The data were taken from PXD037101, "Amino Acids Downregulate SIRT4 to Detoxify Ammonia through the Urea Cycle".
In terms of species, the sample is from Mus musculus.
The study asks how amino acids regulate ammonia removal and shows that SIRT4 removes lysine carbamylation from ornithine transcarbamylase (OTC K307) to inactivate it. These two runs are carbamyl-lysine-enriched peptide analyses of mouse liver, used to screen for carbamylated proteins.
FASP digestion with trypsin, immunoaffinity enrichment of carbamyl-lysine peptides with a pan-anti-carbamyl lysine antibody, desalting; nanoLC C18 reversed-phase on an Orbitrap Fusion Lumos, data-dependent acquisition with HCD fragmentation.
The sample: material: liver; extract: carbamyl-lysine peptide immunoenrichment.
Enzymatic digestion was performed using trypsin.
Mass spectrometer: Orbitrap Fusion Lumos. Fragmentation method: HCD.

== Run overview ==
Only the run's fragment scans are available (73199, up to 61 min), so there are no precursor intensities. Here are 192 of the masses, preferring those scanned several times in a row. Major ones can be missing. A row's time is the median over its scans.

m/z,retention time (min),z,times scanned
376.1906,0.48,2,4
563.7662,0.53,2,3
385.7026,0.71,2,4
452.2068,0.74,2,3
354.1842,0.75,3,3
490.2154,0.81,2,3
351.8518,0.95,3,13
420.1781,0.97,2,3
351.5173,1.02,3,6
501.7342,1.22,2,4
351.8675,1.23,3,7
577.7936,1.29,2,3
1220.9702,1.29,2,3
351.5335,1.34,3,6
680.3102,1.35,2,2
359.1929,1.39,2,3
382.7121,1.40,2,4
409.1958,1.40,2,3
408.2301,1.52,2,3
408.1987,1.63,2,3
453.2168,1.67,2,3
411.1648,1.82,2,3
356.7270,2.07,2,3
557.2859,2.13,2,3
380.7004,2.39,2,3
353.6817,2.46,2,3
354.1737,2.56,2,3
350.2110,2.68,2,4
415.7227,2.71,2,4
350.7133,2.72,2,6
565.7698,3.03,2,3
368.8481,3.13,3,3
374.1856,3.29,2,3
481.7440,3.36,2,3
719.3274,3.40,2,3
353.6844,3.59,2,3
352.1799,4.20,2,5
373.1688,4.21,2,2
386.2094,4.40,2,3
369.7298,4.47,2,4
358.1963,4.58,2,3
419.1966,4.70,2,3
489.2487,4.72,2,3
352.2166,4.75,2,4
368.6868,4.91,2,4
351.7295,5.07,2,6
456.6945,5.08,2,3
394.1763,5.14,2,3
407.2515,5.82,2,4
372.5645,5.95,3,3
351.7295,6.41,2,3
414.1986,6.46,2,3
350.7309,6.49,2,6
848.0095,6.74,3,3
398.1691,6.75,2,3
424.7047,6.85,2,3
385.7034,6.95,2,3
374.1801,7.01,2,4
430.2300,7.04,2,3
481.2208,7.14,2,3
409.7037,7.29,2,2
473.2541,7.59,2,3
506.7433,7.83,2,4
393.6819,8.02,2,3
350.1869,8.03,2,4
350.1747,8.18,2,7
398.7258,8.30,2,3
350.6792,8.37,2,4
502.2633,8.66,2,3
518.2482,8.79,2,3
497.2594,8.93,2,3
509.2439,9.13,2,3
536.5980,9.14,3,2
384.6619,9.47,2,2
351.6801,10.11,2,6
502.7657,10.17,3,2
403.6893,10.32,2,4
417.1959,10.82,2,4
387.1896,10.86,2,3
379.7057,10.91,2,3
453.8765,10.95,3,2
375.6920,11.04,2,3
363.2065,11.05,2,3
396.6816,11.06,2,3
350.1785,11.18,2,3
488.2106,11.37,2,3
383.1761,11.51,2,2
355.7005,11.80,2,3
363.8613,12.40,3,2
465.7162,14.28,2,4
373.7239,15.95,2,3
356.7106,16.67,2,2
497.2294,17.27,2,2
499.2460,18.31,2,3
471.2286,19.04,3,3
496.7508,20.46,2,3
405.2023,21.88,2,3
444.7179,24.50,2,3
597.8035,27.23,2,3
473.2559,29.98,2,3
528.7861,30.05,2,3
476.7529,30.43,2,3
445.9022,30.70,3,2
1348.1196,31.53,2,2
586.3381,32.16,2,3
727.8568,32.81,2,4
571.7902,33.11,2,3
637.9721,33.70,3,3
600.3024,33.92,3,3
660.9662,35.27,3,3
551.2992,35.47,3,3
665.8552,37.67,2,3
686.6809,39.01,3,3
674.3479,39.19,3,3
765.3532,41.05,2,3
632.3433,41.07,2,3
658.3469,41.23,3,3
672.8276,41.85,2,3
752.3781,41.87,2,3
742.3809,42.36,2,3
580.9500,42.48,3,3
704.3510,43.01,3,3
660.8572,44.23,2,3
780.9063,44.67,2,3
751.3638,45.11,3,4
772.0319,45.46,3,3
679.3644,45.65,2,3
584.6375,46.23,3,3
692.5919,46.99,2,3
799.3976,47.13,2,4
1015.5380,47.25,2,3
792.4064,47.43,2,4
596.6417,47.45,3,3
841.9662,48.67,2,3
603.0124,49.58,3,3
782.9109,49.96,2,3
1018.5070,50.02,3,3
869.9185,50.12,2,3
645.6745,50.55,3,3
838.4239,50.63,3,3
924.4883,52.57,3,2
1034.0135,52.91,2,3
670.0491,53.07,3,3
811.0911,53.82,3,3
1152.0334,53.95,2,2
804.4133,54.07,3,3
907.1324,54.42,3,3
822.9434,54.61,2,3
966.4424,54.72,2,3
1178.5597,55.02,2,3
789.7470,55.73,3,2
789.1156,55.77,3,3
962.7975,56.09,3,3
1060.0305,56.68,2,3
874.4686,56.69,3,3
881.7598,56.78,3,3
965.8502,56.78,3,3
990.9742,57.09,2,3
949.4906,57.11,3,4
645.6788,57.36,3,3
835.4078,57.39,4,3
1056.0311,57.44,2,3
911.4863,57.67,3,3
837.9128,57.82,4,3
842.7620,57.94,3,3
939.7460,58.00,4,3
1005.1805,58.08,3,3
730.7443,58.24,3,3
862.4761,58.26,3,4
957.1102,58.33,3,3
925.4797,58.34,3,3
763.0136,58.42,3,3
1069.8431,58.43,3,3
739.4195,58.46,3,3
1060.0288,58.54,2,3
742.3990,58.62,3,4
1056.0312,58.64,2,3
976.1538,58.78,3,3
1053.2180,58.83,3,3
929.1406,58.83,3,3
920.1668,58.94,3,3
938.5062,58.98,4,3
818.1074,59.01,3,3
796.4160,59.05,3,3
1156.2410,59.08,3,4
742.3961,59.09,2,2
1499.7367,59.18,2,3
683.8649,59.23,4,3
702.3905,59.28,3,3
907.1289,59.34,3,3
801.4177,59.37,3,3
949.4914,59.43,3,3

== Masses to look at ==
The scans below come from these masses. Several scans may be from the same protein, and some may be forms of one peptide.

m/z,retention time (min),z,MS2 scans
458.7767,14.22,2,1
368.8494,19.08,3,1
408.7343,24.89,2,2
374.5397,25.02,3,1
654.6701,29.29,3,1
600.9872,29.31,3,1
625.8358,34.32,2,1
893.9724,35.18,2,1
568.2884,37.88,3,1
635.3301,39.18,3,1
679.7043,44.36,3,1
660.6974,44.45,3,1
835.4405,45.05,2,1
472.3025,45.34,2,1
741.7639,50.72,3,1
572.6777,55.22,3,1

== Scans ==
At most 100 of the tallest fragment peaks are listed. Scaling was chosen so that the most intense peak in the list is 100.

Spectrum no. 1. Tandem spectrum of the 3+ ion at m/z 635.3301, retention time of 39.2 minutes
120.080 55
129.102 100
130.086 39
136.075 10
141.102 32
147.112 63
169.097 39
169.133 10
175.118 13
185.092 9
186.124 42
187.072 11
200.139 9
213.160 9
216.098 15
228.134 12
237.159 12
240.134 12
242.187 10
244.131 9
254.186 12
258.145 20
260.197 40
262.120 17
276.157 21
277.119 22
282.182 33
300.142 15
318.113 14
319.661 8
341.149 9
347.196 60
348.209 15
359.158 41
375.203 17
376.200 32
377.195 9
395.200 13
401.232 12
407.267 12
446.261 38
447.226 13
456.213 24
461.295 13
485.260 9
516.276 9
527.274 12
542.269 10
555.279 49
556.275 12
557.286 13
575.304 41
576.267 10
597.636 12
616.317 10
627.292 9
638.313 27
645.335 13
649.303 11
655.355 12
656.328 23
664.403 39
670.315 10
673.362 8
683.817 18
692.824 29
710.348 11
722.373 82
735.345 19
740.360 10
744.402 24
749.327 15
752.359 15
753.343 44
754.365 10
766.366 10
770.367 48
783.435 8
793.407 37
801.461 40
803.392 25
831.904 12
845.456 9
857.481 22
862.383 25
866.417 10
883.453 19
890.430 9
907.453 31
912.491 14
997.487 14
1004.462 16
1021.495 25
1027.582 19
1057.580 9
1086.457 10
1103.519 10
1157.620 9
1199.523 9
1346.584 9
Matched peaks:
m/z 147.112: y1
m/z 260.197: y2
m/z 407.267: y3
m/z 664.403: y6
m/z 801.461: y7
m/z 401.232: y7^2
m/z 1157.620: y10
m/z 710.348: y12^2
m/z 803.392: y14^2
m/z 597.636: y15^3
m/z 616.317: b5
m/z 862.383: b7
m/z 1103.519: b9
m/z 649.303: b11^2
m/z 692.824: b12^2
m/z 129.102: y1-18
m/z 130.086: y1-17
m/z 242.187: y2-18
m/z 912.491: y8-17
m/z 766.366: y13-17^2
m/z 282.182: b2-17
m/z 141.102: b2-18^2
m/z 300.142: b5-17^2
m/z 683.817: b12-18^2
m/z 740.360: b13-18^2
m/z 240.134: int GSL-18
m/z 258.145: int GSL
m/z 318.113: int GEM
m/z 120.080: imm. F
Top candidate: LK(+57.02)GEMMDLQHGSLFLK
Confidence in the match: 60%
Other candidates: (+57.02)-LKGEMMDLQHGSLFLK - 10%; LKGEM(+57.02)MDLQHGSLFLK - 5%; LKGE(+57.02)MMDLQHGSLFLK - 5%

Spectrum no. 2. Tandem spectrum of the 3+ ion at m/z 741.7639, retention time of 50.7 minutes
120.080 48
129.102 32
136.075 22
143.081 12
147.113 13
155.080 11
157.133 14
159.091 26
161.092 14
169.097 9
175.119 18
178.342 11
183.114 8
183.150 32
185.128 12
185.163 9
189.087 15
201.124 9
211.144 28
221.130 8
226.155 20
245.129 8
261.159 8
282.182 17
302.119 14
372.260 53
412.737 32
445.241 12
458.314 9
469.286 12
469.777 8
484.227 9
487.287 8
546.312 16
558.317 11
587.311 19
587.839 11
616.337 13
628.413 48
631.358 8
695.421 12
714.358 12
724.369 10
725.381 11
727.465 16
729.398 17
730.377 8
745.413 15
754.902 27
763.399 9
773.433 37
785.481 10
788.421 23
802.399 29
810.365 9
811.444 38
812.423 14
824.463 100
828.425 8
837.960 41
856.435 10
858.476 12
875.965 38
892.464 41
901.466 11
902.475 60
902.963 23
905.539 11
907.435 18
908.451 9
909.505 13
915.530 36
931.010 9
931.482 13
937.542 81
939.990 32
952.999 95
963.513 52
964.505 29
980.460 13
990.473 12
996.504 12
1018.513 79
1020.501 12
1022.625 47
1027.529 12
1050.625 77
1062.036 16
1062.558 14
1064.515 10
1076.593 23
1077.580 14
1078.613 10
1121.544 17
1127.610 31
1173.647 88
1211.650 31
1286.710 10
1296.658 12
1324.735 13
Matched peaks:
m/z 147.113: y1
m/z 372.260: y3
m/z 487.287: y4
m/z 616.337: y5
m/z 892.464: y7
m/z 963.513: y8
m/z 1076.593: y9
m/z 1173.647: y10
m/z 1286.710: y11
m/z 695.421: b6
m/z 824.463: b7
m/z 412.737: b7^2
m/z 937.542: b8
m/z 469.286: b8^2
m/z 1050.625: b9
m/z 129.102: y1-18
m/z 282.182: b5-18^2
m/z 445.241: int PLAY
m/z 136.075: imm. Y
Top candidate: TLRPLNELLPLAYIEDPKK
Confidence in the match: 99%
Other candidates: n/a

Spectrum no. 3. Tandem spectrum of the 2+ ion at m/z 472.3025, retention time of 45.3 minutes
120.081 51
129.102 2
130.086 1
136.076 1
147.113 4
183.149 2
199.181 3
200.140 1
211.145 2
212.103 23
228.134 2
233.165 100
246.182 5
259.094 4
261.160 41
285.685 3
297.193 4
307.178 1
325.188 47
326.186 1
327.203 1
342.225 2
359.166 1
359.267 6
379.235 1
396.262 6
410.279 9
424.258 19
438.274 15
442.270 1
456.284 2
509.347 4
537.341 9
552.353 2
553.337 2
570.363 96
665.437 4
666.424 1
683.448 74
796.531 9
Matched peaks:
m/z 147.113: y1
m/z 246.182: y2
m/z 359.267: y3
m/z 570.363: y5
m/z 285.685: y5^2
m/z 683.448: y6
m/z 342.225: y6^2
m/z 796.531: y7
m/z 261.160: b2
m/z 129.102: y1-18
m/z 130.086: y1-17
m/z 456.284: y4-17
m/z 553.337: y5-17
m/z 666.424: y6-17
m/z 233.165: a2
m/z 183.149: int IP-28
m/z 200.140: int NI-28
m/z 211.145: int IP
m/z 212.103: int PN
m/z 228.134: int NI
m/z 325.188: int IPN
m/z 327.203: int NIV
m/z 424.258: int PNIV
m/z 438.274: int IIPN
m/z 120.081: imm. F
Top candidate: FIIPNIVK
Confidence in the match: 99%
Other candidates: n/a

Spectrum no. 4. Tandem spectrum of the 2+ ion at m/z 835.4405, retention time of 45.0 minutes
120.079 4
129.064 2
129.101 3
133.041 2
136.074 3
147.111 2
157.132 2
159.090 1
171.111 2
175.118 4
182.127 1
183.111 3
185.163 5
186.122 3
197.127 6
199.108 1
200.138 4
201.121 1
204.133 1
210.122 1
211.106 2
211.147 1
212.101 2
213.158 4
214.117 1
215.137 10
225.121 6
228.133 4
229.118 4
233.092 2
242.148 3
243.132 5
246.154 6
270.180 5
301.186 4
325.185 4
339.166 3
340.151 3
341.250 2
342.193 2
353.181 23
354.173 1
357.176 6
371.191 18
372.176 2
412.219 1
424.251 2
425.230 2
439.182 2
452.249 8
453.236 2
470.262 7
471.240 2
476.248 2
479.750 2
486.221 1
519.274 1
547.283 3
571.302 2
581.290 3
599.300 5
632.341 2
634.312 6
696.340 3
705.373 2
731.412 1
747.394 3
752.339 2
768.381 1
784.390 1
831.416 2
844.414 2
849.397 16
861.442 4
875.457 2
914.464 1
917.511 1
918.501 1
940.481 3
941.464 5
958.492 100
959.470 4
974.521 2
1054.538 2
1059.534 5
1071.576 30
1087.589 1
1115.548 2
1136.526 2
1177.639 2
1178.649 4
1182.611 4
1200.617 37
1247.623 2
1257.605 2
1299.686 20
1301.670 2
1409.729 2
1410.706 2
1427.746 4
Matched peaks:
m/z 175.118: y1
m/z 246.154: y2
m/z 476.248: y4
m/z 547.283: y5
m/z 634.312: y6
m/z 747.394: y7
m/z 861.442: y8
m/z 958.492: y9
m/z 479.750: y9^2
m/z 1071.576: y10
m/z 1200.617: y11
m/z 1299.686: y12
m/z 1427.746: y13
m/z 243.132: b2
m/z 371.191: b3
m/z 470.262: b4
m/z 599.300: b5
m/z 844.414: y8-17
m/z 940.481: y9-18
m/z 941.464: y9-17
m/z 471.240: y9-17^2
m/z 1054.538: y10-17
m/z 1182.611: y11-18
m/z 1409.729: y13-18
m/z 1410.706: y13-17
m/z 705.373: y13-18^2
m/z 225.121: b2-18
m/z 353.181: b3-18
m/z 452.249: b4-18
m/z 453.236: b4-17
m/z 581.290: b5-18
m/z 215.137: a2
m/z 571.302: a5
m/z 183.111: int LS-18
m/z 200.138: int QV-28
m/z 201.121: int LS
m/z 211.106: int VE-18
m/z 212.101: int PN
m/z 228.133: int QV
m/z 229.118: int VE
m/z 242.148: int IQ
m/z 325.185: int LPN
m/z 339.166: int QVE-18
m/z 357.176: int QVE
m/z 412.219: int PNLS
Top candidate: EIQVELPNLSATEAR
Confidence in the match: 99%
Other candidates: n/a

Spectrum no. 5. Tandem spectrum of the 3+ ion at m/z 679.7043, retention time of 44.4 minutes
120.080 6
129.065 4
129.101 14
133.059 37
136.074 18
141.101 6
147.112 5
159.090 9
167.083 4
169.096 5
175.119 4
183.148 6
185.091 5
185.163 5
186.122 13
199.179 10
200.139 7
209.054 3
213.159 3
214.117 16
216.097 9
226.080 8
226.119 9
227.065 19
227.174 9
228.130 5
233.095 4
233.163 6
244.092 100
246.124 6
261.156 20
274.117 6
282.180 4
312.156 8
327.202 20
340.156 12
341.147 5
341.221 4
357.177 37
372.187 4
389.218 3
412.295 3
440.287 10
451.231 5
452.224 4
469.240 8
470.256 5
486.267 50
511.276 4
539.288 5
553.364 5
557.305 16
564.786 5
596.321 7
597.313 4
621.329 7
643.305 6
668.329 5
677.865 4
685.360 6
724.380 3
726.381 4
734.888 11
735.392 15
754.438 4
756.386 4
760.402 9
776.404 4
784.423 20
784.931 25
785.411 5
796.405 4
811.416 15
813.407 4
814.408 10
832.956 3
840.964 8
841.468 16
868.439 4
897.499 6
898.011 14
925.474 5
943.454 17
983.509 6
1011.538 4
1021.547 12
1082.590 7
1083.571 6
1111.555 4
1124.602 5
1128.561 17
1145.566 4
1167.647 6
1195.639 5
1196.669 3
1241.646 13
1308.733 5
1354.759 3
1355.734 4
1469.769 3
Matched peaks:
m/z 147.112: y1
m/z 261.156: y2
m/z 389.218: y3
m/z 486.267: y4
m/z 557.305: y5
m/z 685.360: y6
m/z 814.408: y7
m/z 943.454: y8
m/z 1128.561: y9
m/z 564.786: y9^2
m/z 1241.646: y10
m/z 621.329: y10^2
m/z 677.865: y11^2
m/z 734.888: y12^2
m/z 784.423: y13^2
m/z 840.964: y14^2
m/z 897.499: y15^2
m/z 244.092: b2
m/z 357.177: b3
m/z 470.256: b4
m/z 129.101: y1-18
m/z 372.187: y3-17
m/z 469.240: y4-17
m/z 668.329: y6-17
m/z 796.405: y7-18
m/z 726.381: y12-17^2
m/z 226.080: b2-18
m/z 227.065: b2-17
m/z 340.156: b3-17
m/z 216.097: a2
m/z 141.101: int AP-28
m/z 169.096: int AP
m/z 185.163: int IV-28
m/z 186.122: int VN-28
m/z 199.179: int LI-28
m/z 213.159: int IV
m/z 214.117: int VN
m/z 226.119: int PQ
m/z 227.174: int LI
m/z 327.202: int IVN
m/z 440.287: int LIVN
m/z 735.392: y12^2+i
m/z 784.931: y13^2+i
m/z 841.468: y14^2+i
Top candidate: DQLIVNLLK(+57.02)EEQAPQNK
Confidence in the match: 90%
Other candidates: n/a

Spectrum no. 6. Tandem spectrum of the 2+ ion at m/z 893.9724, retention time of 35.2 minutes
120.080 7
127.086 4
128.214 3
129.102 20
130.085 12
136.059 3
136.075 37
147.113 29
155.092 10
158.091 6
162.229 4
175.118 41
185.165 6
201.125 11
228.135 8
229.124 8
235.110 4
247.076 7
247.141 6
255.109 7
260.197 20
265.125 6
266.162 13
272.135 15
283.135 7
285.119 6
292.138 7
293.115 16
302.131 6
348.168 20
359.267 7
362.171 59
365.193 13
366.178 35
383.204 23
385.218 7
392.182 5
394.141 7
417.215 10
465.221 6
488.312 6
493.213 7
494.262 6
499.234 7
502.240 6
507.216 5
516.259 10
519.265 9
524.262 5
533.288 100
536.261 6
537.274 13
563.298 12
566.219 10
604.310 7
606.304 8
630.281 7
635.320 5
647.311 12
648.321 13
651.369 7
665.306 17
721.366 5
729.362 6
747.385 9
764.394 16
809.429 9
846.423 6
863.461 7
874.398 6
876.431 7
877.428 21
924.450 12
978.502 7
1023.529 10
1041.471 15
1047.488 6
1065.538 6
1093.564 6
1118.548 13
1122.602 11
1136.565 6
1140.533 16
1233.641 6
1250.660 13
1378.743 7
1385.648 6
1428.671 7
Matched peaks:
m/z 147.113: y1
m/z 260.197: y2
m/z 359.267: y3
m/z 488.312: y4
m/z 651.369: y5
m/z 809.429: y7
m/z 924.450: y8
m/z 1023.529: y9
m/z 1122.602: y10
m/z 1250.660: y11
m/z 366.178: b3
m/z 537.274: b4
m/z 764.394: b6
m/z 863.461: b7
m/z 978.502: b8
m/z 1065.538: b9
m/z 1136.565: b10
m/z 1428.671: b12
m/z 129.102: y1-18
m/z 130.085: y1-17
m/z 1233.641: y11-17
m/z 348.168: b3-18
m/z 519.265: b4-18
m/z 648.321: b5-17
m/z 747.385: b6-17
m/z 524.262: b9-18^2
m/z 1118.548: b10-18
m/z 201.125: a2
m/z 302.131: int VDS
m/z 392.182: int YEV
m/z 136.075: imm. Y
Top candidate: EVHK(+43.01)QVVDSAYEVIK
Confidence in the match: 90%
Other candidates: n/a

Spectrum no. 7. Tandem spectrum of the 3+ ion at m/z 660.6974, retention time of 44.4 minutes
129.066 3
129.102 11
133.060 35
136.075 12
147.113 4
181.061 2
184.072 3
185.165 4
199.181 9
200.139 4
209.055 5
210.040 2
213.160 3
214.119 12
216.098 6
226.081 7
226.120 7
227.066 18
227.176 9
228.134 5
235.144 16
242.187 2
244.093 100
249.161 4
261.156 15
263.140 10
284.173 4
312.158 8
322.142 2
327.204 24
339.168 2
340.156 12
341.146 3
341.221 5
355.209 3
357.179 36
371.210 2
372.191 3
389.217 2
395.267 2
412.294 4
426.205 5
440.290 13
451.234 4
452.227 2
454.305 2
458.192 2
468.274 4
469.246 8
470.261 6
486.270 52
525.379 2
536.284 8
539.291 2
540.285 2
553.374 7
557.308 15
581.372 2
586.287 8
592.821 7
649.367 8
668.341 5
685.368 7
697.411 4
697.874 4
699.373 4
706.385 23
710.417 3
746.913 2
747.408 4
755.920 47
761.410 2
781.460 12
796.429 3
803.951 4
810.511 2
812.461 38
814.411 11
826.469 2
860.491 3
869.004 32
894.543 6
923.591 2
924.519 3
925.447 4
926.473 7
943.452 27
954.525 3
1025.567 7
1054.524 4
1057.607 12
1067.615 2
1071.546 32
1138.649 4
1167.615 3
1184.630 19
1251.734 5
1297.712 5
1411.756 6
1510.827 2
Compared with scan 5, this peptide measures about 57.02 Da lighter. Shared peaks include that scan's y1, y2, y3, y4, y5, y6, y7 and y8. Moved by the same mass, divided by the ion's charge: scan 5's y9 to 1071.546, y9^2 to 536.284, y10 to 1184.630, y10^2 to 592.821, y11^2 to 649.367.
Matched peaks:
m/z 147.113: y1
m/z 261.156: y2
m/z 389.217: y3
m/z 486.270: y4
m/z 557.308: y5
m/z 685.368: y6
m/z 814.411: y7
m/z 943.452: y8
m/z 1071.546: y9
m/z 536.284: y9^2
m/z 1184.630: y10
m/z 592.821: y10^2
m/z 1297.712: y11
m/z 649.367: y11^2
m/z 1411.756: y12
m/z 706.385: y12^2
m/z 1510.827: y13
m/z 755.920: y13^2
m/z 812.461: y14^2
m/z 869.004: y15^2
m/z 244.093: b2
m/z 357.179: b3
m/z 470.261: b4
m/z 129.102: y1-18
m/z 372.191: y3-17
m/z 469.246: y4-17
m/z 540.285: y5-17
m/z 668.341: y6-17
m/z 925.447: y8-18
m/z 1054.524: y9-17
m/z 1167.615: y10-17
m/z 697.874: y12-17^2
m/z 746.913: y13-18^2
m/z 747.408: y13-17^2
m/z 803.951: y14-17^2
m/z 860.491: y15-17^2
m/z 924.519: y16-17^2
m/z 226.081: b2-18
m/z 227.066: b2-17
m/z 339.168: b3-18
m/z 340.156: b3-17
m/z 216.098: a2
m/z 185.165: int IV-28
m/z 199.181: int LI-28
m/z 200.139: int NL-28
m/z 213.160: int IV
m/z 214.119: int VN
m/z 226.120: int PQ
m/z 227.176: int LI
m/z 228.134: int NL
m/z 242.187: int LK
m/z 327.204: int IVN
m/z 341.221: int NLL
m/z 440.290: int LIVN
m/z 454.305: int QLIV
m/z 458.192: int EEQA
Top candidate: DQLIVNLLKEEQAPQNK
Confidence in the match: 99%
Other candidates: n/a

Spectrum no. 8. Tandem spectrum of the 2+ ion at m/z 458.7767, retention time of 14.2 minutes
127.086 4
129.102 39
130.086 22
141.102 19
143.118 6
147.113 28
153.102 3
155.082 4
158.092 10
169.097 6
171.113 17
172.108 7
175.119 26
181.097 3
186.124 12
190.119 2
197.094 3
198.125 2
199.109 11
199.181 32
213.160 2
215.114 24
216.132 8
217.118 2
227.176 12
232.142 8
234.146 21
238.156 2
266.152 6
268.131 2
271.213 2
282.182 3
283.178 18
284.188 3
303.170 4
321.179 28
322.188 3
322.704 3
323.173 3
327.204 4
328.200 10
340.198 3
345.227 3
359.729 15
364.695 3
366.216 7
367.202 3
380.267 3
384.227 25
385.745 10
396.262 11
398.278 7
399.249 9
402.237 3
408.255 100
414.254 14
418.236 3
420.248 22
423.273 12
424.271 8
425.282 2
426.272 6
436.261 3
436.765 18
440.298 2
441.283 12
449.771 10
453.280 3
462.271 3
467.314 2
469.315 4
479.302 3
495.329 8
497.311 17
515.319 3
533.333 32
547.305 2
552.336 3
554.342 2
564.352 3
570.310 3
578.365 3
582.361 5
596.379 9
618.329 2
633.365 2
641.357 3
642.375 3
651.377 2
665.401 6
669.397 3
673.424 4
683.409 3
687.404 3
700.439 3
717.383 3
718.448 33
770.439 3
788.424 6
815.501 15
Matched peaks:
m/z 147.113: y1
m/z 234.146: y2
m/z 321.179: y3
m/z 420.248: y4
m/z 533.333: y5
m/z 718.448: y6
m/z 359.729: y6^2
m/z 815.501: y7
m/z 408.255: y7^2
m/z 199.109: b2
m/z 384.227: b3
m/z 497.311: b4
m/z 596.379: b5
m/z 683.409: b6
m/z 770.439: b7
m/z 129.102: y1-18
m/z 130.086: y1-17
m/z 217.118: y2-17
m/z 303.170: y3-18
m/z 402.237: y4-18
m/z 515.319: y5-18
m/z 700.439: y6-18
m/z 399.249: y7-18^2
m/z 181.097: b2-18
m/z 366.216: b3-18
m/z 367.202: b3-17
m/z 479.302: b4-18
m/z 578.365: b5-18
m/z 665.401: b6-18
m/z 171.113: a2
m/z 469.315: a4
m/z 449.771: prec-18^2
m/z 213.160: int IV
m/z 283.178: int PK(+57.02)
m/z 396.262: int PK(+57.02)I
m/z 398.278: int K(+57.02)IV
m/z 495.329: int PK(+57.02)IV
m/z 582.361: int PK(+57.02)IVS
m/z 669.397: int PK(+57.02)IVSS
Top candidate: TPK(+57.02)IVSSK
Confidence in the match: 90%
Other candidates: n/a

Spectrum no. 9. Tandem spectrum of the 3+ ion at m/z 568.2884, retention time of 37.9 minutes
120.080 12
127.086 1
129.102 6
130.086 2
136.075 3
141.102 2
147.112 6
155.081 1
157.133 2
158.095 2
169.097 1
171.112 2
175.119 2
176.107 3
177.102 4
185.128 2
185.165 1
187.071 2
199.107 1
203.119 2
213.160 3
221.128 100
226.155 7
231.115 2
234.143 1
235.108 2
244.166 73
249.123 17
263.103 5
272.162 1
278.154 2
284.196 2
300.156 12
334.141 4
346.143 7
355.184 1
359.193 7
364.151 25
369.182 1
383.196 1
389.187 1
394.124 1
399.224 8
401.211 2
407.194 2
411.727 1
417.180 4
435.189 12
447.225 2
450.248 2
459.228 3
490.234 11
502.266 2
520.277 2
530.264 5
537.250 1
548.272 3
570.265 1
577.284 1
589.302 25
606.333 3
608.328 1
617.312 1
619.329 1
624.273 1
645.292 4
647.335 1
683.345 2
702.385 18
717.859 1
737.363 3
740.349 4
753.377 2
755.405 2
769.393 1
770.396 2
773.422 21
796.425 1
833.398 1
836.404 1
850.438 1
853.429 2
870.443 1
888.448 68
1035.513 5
Matched peaks:
m/z 147.112: y1
m/z 278.154: y2
m/z 407.194: y3
m/z 683.345: y5
m/z 796.425: y6
m/z 199.107: b2
m/z 129.102: y1-18
m/z 130.086: y1-17
m/z 389.187: y3-18
m/z 171.112: a2
m/z 136.075: imm. Y
Top candidate: TPATAEAQHIIYEMK
Confidence in the match: 90%
Other candidates: n/a
Probably co-isolated: TFDAIVMDPK [z=2] - y2 244.166, b2 249.123, y3 359.193, b3 364.151, b4 435.189, y4 490.234, b5 548.272, y5 589.302, b6 647.335, y6 702.385, y7 773.422, y8 888.448, y9 1035.513

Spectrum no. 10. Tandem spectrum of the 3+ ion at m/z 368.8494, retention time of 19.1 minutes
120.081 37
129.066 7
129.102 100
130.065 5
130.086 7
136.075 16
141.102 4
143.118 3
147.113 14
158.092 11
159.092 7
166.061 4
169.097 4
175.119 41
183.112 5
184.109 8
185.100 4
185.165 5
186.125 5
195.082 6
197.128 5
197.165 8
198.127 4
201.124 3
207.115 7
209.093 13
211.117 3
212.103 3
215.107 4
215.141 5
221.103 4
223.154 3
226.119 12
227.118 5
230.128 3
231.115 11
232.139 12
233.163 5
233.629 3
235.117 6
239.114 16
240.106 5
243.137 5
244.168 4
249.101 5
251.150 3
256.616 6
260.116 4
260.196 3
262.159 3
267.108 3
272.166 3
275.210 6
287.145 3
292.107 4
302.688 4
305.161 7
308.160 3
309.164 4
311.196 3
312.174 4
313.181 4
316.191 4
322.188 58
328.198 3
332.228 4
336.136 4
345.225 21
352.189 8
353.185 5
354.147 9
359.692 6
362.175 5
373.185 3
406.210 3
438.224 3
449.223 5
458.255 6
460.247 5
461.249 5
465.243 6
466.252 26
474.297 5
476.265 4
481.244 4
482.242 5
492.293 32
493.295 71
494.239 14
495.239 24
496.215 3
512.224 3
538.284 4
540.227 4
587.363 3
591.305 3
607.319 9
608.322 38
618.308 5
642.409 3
Matched peaks:
m/z 175.119: y1
m/z 232.139: y2
m/z 185.100: y3^2
m/z 466.252: y4
m/z 233.629: y4^2
m/z 239.114: b2
m/z 354.147: b3
m/z 540.227: b4
m/z 158.092: y1-17
m/z 449.223: y4-17
m/z 221.103: b2-18
m/z 336.136: b3-18
m/z 211.117: a2
m/z 512.224: a4
m/z 159.092: imm. W
Top candidate: HTDWVPHGR
Confidence in the match: 99%
Other candidates: n/a

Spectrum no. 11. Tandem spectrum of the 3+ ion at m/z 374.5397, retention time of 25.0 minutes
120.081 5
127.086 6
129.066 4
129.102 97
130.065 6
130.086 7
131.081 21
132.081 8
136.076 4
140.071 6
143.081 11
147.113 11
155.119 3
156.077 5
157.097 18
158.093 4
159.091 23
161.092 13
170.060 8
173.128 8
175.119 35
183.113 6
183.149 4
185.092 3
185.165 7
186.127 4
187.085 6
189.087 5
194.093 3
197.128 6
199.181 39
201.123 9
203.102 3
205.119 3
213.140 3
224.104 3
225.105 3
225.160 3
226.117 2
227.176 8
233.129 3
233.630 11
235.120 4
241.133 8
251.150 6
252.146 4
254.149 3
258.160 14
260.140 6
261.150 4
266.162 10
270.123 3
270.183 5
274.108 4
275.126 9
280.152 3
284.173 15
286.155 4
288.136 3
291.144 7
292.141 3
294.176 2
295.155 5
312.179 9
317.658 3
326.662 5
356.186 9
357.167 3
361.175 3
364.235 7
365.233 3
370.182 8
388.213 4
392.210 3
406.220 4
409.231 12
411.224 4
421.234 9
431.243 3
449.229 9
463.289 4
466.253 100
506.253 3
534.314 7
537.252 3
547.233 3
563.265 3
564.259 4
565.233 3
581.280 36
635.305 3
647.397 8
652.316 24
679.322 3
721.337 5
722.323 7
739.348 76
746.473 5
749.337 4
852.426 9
Matched peaks:
m/z 175.119: y1
m/z 312.179: y2
m/z 409.231: y3
m/z 205.119: y3^2
m/z 466.253: y4
m/z 233.630: y4^2
m/z 581.280: y5
m/z 291.144: y5^2
m/z 652.316: y6
m/z 326.662: y6^2
m/z 739.348: y7
m/z 370.182: y7^2
m/z 852.426: y8
m/z 157.097: b2
m/z 270.183: b3
m/z 158.093: y1-17
m/z 295.155: y2-17
m/z 449.229: y4-17
m/z 563.265: y5-18
m/z 564.259: y5-17
m/z 317.658: y6-18^2
m/z 721.337: y7-18
m/z 722.323: y7-17
m/z 361.175: y7-18^2
m/z 129.102: a2
m/z 173.128: int LS-28
m/z 183.113: int LS-18
m/z 199.181: int LL-28
m/z 201.123: int LS
m/z 227.176: int LL
m/z 235.120: int PH
m/z 292.141: int GPH
Top candidate: GVLLSADGPHR
Confidence in the match: 99%
Other candidates: n/a
Probably co-isolated: STWVILHHK [z=3] - y1 147.113, b2 189.087, y2 284.173, y3 421.234, y4 534.314, y5 647.397, y6 746.473

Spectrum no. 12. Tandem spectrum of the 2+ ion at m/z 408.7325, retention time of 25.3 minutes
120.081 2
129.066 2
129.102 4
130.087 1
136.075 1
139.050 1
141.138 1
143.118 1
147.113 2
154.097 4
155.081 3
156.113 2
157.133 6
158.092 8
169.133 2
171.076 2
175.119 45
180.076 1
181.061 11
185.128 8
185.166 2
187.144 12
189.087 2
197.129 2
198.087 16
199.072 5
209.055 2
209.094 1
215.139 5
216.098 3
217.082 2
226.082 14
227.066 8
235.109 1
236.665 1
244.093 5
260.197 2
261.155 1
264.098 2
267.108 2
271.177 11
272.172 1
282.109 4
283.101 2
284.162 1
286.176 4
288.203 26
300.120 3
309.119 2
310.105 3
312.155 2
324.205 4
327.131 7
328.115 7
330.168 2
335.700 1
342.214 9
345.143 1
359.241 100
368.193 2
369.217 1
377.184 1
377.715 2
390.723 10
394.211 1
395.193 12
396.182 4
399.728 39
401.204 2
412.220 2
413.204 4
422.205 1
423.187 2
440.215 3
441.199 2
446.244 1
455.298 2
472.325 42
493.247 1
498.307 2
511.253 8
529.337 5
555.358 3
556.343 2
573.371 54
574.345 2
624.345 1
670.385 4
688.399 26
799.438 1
Matched peaks:
m/z 175.119: y1
m/z 288.203: y2
m/z 359.241: y3
m/z 472.325: y4
m/z 236.665: y4^2
m/z 573.371: y5
m/z 688.399: y6
m/z 244.093: b2
m/z 345.143: b3
m/z 158.092: y1-17
m/z 271.177: y2-17
m/z 342.214: y3-17
m/z 455.298: y4-17
m/z 555.358: y5-18
m/z 556.343: y5-17
m/z 670.385: y6-18
m/z 335.700: y6-18^2
m/z 226.082: b2-18
m/z 227.066: b2-17
m/z 327.131: b3-18
m/z 328.115: b3-17
m/z 440.215: b4-18
m/z 441.199: b4-17
m/z 511.253: b5-18
m/z 216.098: a2
m/z 399.728: prec-18^2
m/z 157.133: int LA-28
m/z 185.128: int LA
m/z 187.144: int TL-28
m/z 189.087: int DT-28
m/z 197.129: int TL-18
m/z 199.072: int DT-18
m/z 215.139: int TL
m/z 217.082: int DT
m/z 286.176: int TLA
m/z 312.155: int DTL-18
m/z 330.168: int DTL
m/z 401.204: int DTLA
Top candidate: QDTLALR
Confidence in the match: 99%
Other candidates: n/a

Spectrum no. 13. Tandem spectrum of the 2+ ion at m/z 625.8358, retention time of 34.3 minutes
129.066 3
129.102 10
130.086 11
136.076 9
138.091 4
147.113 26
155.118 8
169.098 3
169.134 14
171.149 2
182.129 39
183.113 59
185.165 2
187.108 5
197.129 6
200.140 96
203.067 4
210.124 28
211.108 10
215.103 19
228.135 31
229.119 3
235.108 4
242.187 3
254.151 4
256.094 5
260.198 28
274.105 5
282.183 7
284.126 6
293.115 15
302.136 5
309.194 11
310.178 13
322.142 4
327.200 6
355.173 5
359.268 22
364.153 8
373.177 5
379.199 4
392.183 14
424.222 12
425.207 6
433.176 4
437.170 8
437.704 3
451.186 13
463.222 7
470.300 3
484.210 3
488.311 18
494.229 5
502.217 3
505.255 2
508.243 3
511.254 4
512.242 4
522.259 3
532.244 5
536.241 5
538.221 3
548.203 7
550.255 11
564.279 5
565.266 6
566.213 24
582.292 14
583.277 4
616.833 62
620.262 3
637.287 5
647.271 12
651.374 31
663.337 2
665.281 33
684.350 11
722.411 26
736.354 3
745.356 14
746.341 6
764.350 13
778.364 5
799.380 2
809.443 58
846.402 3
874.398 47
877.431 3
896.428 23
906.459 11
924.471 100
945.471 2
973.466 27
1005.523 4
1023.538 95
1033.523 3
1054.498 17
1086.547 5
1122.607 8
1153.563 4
Relative to scan 6, this peptide measures about 536.27 Da lighter. The peaks in common include that scan's y2, y3, y4, y5, y7, y8, y9 and y10.
Matched peaks:
m/z 147.113: y1
m/z 260.198: y2
m/z 359.268: y3
m/z 488.311: y4
m/z 651.374: y5
m/z 722.411: y6
m/z 809.443: y7
m/z 924.471: y8
m/z 1023.538: y9
m/z 1122.607: y10
m/z 228.135: b2
m/z 327.200: b3
m/z 129.102: y1-18
m/z 130.086: y1-17
m/z 242.187: y2-18
m/z 470.300: y4-18
m/z 906.459: y8-18
m/z 1005.523: y9-18
m/z 210.124: b2-18
m/z 211.108: b2-17
m/z 309.194: b3-18
m/z 310.178: b3-17
m/z 424.222: b4-18
m/z 425.207: b4-17
m/z 511.254: b5-18
m/z 512.242: b5-17
m/z 582.292: b6-18
m/z 583.277: b6-17
m/z 745.356: b7-18
m/z 746.341: b7-17
m/z 874.398: b8-18
m/z 973.466: b9-18
m/z 1086.547: b10-18
m/z 200.140: a2
m/z 616.833: prec-18^2
m/z 187.108: int VD-28
m/z 203.067: int DS
m/z 215.103: int VD
m/z 229.119: int EV
m/z 235.108: int AY
m/z 256.094: int DSA-18
m/z 274.105: int DSA
m/z 284.126: int VDS-18
m/z 293.115: int YE
m/z 302.136: int VDS
m/z 322.142: int SAY
m/z 364.153: int AYE
m/z 392.183: int YEV
m/z 437.170: int DSAY
m/z 451.186: int SAYE
m/z 463.222: int AYEV
m/z 136.076: imm. Y
Top candidate: QVVDSAYEVIK
Confidence in the match: 99%
Other candidates: n/a

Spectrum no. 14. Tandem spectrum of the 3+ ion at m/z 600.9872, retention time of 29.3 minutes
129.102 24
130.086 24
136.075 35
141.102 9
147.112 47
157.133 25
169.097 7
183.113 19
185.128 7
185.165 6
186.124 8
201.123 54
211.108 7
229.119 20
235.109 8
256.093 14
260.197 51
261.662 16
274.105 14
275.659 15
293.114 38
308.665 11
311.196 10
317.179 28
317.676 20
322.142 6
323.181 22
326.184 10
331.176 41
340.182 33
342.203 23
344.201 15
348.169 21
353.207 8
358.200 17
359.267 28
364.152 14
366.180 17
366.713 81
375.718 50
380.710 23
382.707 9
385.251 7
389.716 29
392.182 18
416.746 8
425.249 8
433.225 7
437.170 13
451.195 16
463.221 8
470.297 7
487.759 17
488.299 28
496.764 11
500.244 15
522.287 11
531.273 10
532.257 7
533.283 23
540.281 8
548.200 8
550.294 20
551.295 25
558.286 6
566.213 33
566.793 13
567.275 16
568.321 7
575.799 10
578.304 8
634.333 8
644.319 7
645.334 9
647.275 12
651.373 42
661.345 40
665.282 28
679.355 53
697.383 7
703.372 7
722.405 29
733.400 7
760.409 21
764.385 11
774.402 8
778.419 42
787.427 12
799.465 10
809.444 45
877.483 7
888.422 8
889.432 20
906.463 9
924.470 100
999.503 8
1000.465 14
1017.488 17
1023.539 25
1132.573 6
Compared with scan 6, the neutral mass is about 14.01 Da heavier. Recurring here: that scan's b3, y1, y2, y3, y5, y7, y8 and y9. Shifted by that mass: that scan's b4 to 551.295, b6 to 778.419, b7 to 877.483.
Matched peaks:
m/z 147.112: y1
m/z 260.197: y2
m/z 359.267: y3
m/z 651.373: y5
m/z 722.405: y6
m/z 809.444: y7
m/z 924.470: y8
m/z 1023.539: y9
m/z 229.119: b2
m/z 366.180: b3
m/z 551.295: b4
m/z 679.355: b5
m/z 340.182: b5^2
m/z 778.419: b6
m/z 389.716: b6^2
m/z 877.483: b7
m/z 496.764: b8^2
m/z 540.281: b9^2
m/z 575.799: b10^2
m/z 129.102: y1-18
m/z 130.086: y1-17
m/z 470.297: y4-18
m/z 317.676: y5-17^2
m/z 906.463: y8-18
m/z 211.108: b2-18
m/z 348.169: b3-18
m/z 533.283: b4-18
m/z 661.345: b5-18
m/z 331.176: b5-18^2
m/z 760.409: b6-18
m/z 380.710: b6-18^2
m/z 487.759: b8-18^2
m/z 531.273: b9-18^2
m/z 1132.573: b10-18
m/z 566.793: b10-18^2
m/z 201.123: a2
m/z 235.109: int AY
m/z 256.093: int DSA-18
m/z 274.105: int DSA
m/z 293.114: int YE
m/z 322.142: int SAY
m/z 323.181: int HK(+57.02)
m/z 342.203: int EVI
m/z 364.152: int AYE
m/z 392.182: int YEV
m/z 437.170: int DSAY
m/z 463.221: int AYEV
m/z 136.075: imm. Y
Top candidate: EVHK(+57.02)QVVDSAYEVIK
Confidence in the match: 90%
Other candidates: n/a

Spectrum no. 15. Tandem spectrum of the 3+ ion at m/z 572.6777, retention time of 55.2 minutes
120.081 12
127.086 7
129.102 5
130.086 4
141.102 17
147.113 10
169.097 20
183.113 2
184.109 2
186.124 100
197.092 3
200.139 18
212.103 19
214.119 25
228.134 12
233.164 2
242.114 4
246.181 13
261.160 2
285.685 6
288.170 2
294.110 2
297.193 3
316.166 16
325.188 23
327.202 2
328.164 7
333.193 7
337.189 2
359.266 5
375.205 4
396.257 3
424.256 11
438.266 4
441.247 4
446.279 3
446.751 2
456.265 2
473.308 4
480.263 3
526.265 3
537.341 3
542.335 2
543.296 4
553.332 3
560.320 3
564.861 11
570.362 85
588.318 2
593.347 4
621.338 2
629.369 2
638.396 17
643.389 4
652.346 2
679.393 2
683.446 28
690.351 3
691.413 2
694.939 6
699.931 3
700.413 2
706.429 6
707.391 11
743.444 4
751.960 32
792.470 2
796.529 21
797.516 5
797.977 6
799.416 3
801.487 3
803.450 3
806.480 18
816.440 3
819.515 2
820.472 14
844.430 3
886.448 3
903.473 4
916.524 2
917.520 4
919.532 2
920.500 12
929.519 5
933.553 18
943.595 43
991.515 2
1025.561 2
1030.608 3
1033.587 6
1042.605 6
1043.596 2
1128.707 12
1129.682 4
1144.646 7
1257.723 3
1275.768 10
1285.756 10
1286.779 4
Relative to scan 3, the neutral mass is about 772.42 Da heavier. The peaks in common include scan 3's y1, y2, y3, y5, y5^2, y6 and y7. Moved by the same mass: that scan's b2 to 1033.587 (b8 here).
Matched peaks:
m/z 147.113: y1
m/z 246.181: y2
m/z 359.266: y3
m/z 473.308: y4
m/z 570.362: y5
m/z 285.685: y5^2
m/z 683.446: y6
m/z 796.529: y7
m/z 943.595: y8
m/z 1128.707: y9
m/z 564.861: y9^2
m/z 638.396: y10^2
m/z 694.939: y11^2
m/z 751.960: y12^2
m/z 801.487: y13^2
m/z 214.119: b2
m/z 328.164: b3
m/z 441.247: b4
m/z 588.318: b5
m/z 920.500: b7
m/z 1033.587: b8
m/z 679.393: b11^2
m/z 129.102: y1-18
m/z 130.086: y1-17
m/z 553.332: y5-17
m/z 743.444: y12-17^2
m/z 197.092: b2-17
m/z 903.473: b7-17
m/z 186.124: a2
m/z 560.320: a5
m/z 184.109: int PN-28
m/z 200.139: int NI-28
m/z 212.103: int PN
m/z 228.134: int NI
m/z 233.164: int IF-28
m/z 261.160: int IF
m/z 325.188: int IPN
m/z 327.202: int VNI
m/z 333.193: int FK(+57.02)
m/z 375.205: int NIF
m/z 424.256: int PNIV
m/z 446.279: int IFK(+57.02)
m/z 480.263: int FK(+57.02)F
m/z 593.347: int IFK(+57.02)F
m/z 120.081: imm. F
Top candidate: NVNIFK(+57.02)FIIPNIVK
Confidence in the match: 90%
Other candidates: n/a

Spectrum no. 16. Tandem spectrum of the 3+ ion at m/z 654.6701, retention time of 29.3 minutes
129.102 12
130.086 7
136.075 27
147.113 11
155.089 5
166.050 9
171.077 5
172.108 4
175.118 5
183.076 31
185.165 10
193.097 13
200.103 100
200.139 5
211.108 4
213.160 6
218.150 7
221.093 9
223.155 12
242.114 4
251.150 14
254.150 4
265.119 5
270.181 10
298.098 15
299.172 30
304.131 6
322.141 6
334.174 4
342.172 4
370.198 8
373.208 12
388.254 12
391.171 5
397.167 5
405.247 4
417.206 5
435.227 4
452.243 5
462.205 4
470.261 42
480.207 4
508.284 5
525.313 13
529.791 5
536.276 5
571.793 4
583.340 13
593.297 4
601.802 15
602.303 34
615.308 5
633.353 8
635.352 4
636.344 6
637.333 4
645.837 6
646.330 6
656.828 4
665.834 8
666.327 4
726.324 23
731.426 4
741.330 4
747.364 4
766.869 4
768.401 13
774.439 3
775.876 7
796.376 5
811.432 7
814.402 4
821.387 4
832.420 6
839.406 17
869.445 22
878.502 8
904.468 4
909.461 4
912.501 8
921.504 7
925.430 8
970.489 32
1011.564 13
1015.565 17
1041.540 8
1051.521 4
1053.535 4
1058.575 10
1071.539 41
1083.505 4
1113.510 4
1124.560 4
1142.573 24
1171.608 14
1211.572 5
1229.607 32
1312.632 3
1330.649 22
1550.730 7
Matched peaks:
m/z 147.113: y1
m/z 218.150: y2
m/z 388.254: y4
m/z 525.313: y5
m/z 768.401: y7
m/z 869.445: y8
m/z 435.227: y8^2
m/z 970.489: y9
m/z 1071.539: y10
m/z 536.276: y10^2
m/z 1142.573: y11
m/z 571.793: y11^2
m/z 1229.607: y12
m/z 615.308: y12^2
m/z 1330.649: y13
m/z 665.834: y13^2
m/z 747.364: y14^2
m/z 1550.730: y15
m/z 775.876: y15^2
m/z 832.420: y16^2
m/z 200.103: b2
m/z 299.172: b3
m/z 129.102: y1-18
m/z 130.086: y1-17
m/z 200.139: y2-18
m/z 508.284: y5-17
m/z 636.344: y6-17
m/z 1053.535: y10-18
m/z 1124.560: y11-18
m/z 1312.632: y13-18
m/z 656.828: y13-18^2
m/z 766.869: y15-18^2
m/z 183.076: b2-17
m/z 452.243: b5-17
m/z 172.108: a2
m/z 185.165: int VL-28
m/z 193.097: int GY-28
m/z 213.160: int VL
m/z 221.093: int GY
m/z 265.119: int YT
m/z 270.181: int VLG
m/z 304.131: int GYT-18
m/z 322.141: int GYT
m/z 334.174: int LGY
m/z 136.075: imm. Y
Top candidate: AQVLGYTSATTTDQHGLAK
Confidence in the match: 99%
Other candidates: n/a

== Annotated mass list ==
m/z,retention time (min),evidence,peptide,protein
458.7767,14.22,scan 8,TPK(+57.02)IVSSK,Ldha
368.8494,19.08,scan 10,HTDWVPHGR,Mug2
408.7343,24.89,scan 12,QDTLALR,Etnppl
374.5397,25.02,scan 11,GVLLSADGPHR,Etnppl
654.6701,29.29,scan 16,AQVLGYTSATTTDQHGLAK,Mug2
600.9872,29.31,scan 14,EVHK(+57.02)QVVDSAYEVIK,Ldha
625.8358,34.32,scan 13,QVVDSAYEVIK,Ldha
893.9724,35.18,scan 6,EVHK(+43.01)QVVDSAYEVIK,Ldha
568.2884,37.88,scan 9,TPATAEAQHIIYEMK,Etnppl
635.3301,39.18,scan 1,LK(+57.02)GEMMDLQHGSLFLK (site uncertain),Ldha
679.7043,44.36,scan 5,DQLIVNLLK(+57.02)EEQAPQNK,Ldha
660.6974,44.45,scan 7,DQLIVNLLKEEQAPQNK,Ldha
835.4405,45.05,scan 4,EIQVELPNLSATEAR,Etnppl
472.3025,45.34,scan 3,FIIPNIVK,Ldha
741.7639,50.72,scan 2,TLRPLNELLPLAYIEDPKK,Mug2
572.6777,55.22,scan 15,NVNIFK(+57.02)FIIPNIVK,Ldha

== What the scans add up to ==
- Scans 1, 3, 5, 6, 7, 8, 13, 14 and 15: 7 peptides of L-lactate dehydrogenase A chain (Ldha, P06151). These scans cover residues 6-22, 58-81, 113-126 and 229-243 of its 332 residues.
- Scans 2, 10 and 16: 3 peptides of Murinoglobulin-2 (Mug2, P28666). These scans cover residues 154-172, 378-396 and 645-653 of its 1451 residues.
- Scans 4, 9, 11 and 12: 4 peptides of Ethanolamine-phosphate phospho-lyase (Etnppl, Q8BWU8). These scans cover residues 8-14, 379-393, 396-406 and 461-475 of its 499 residues.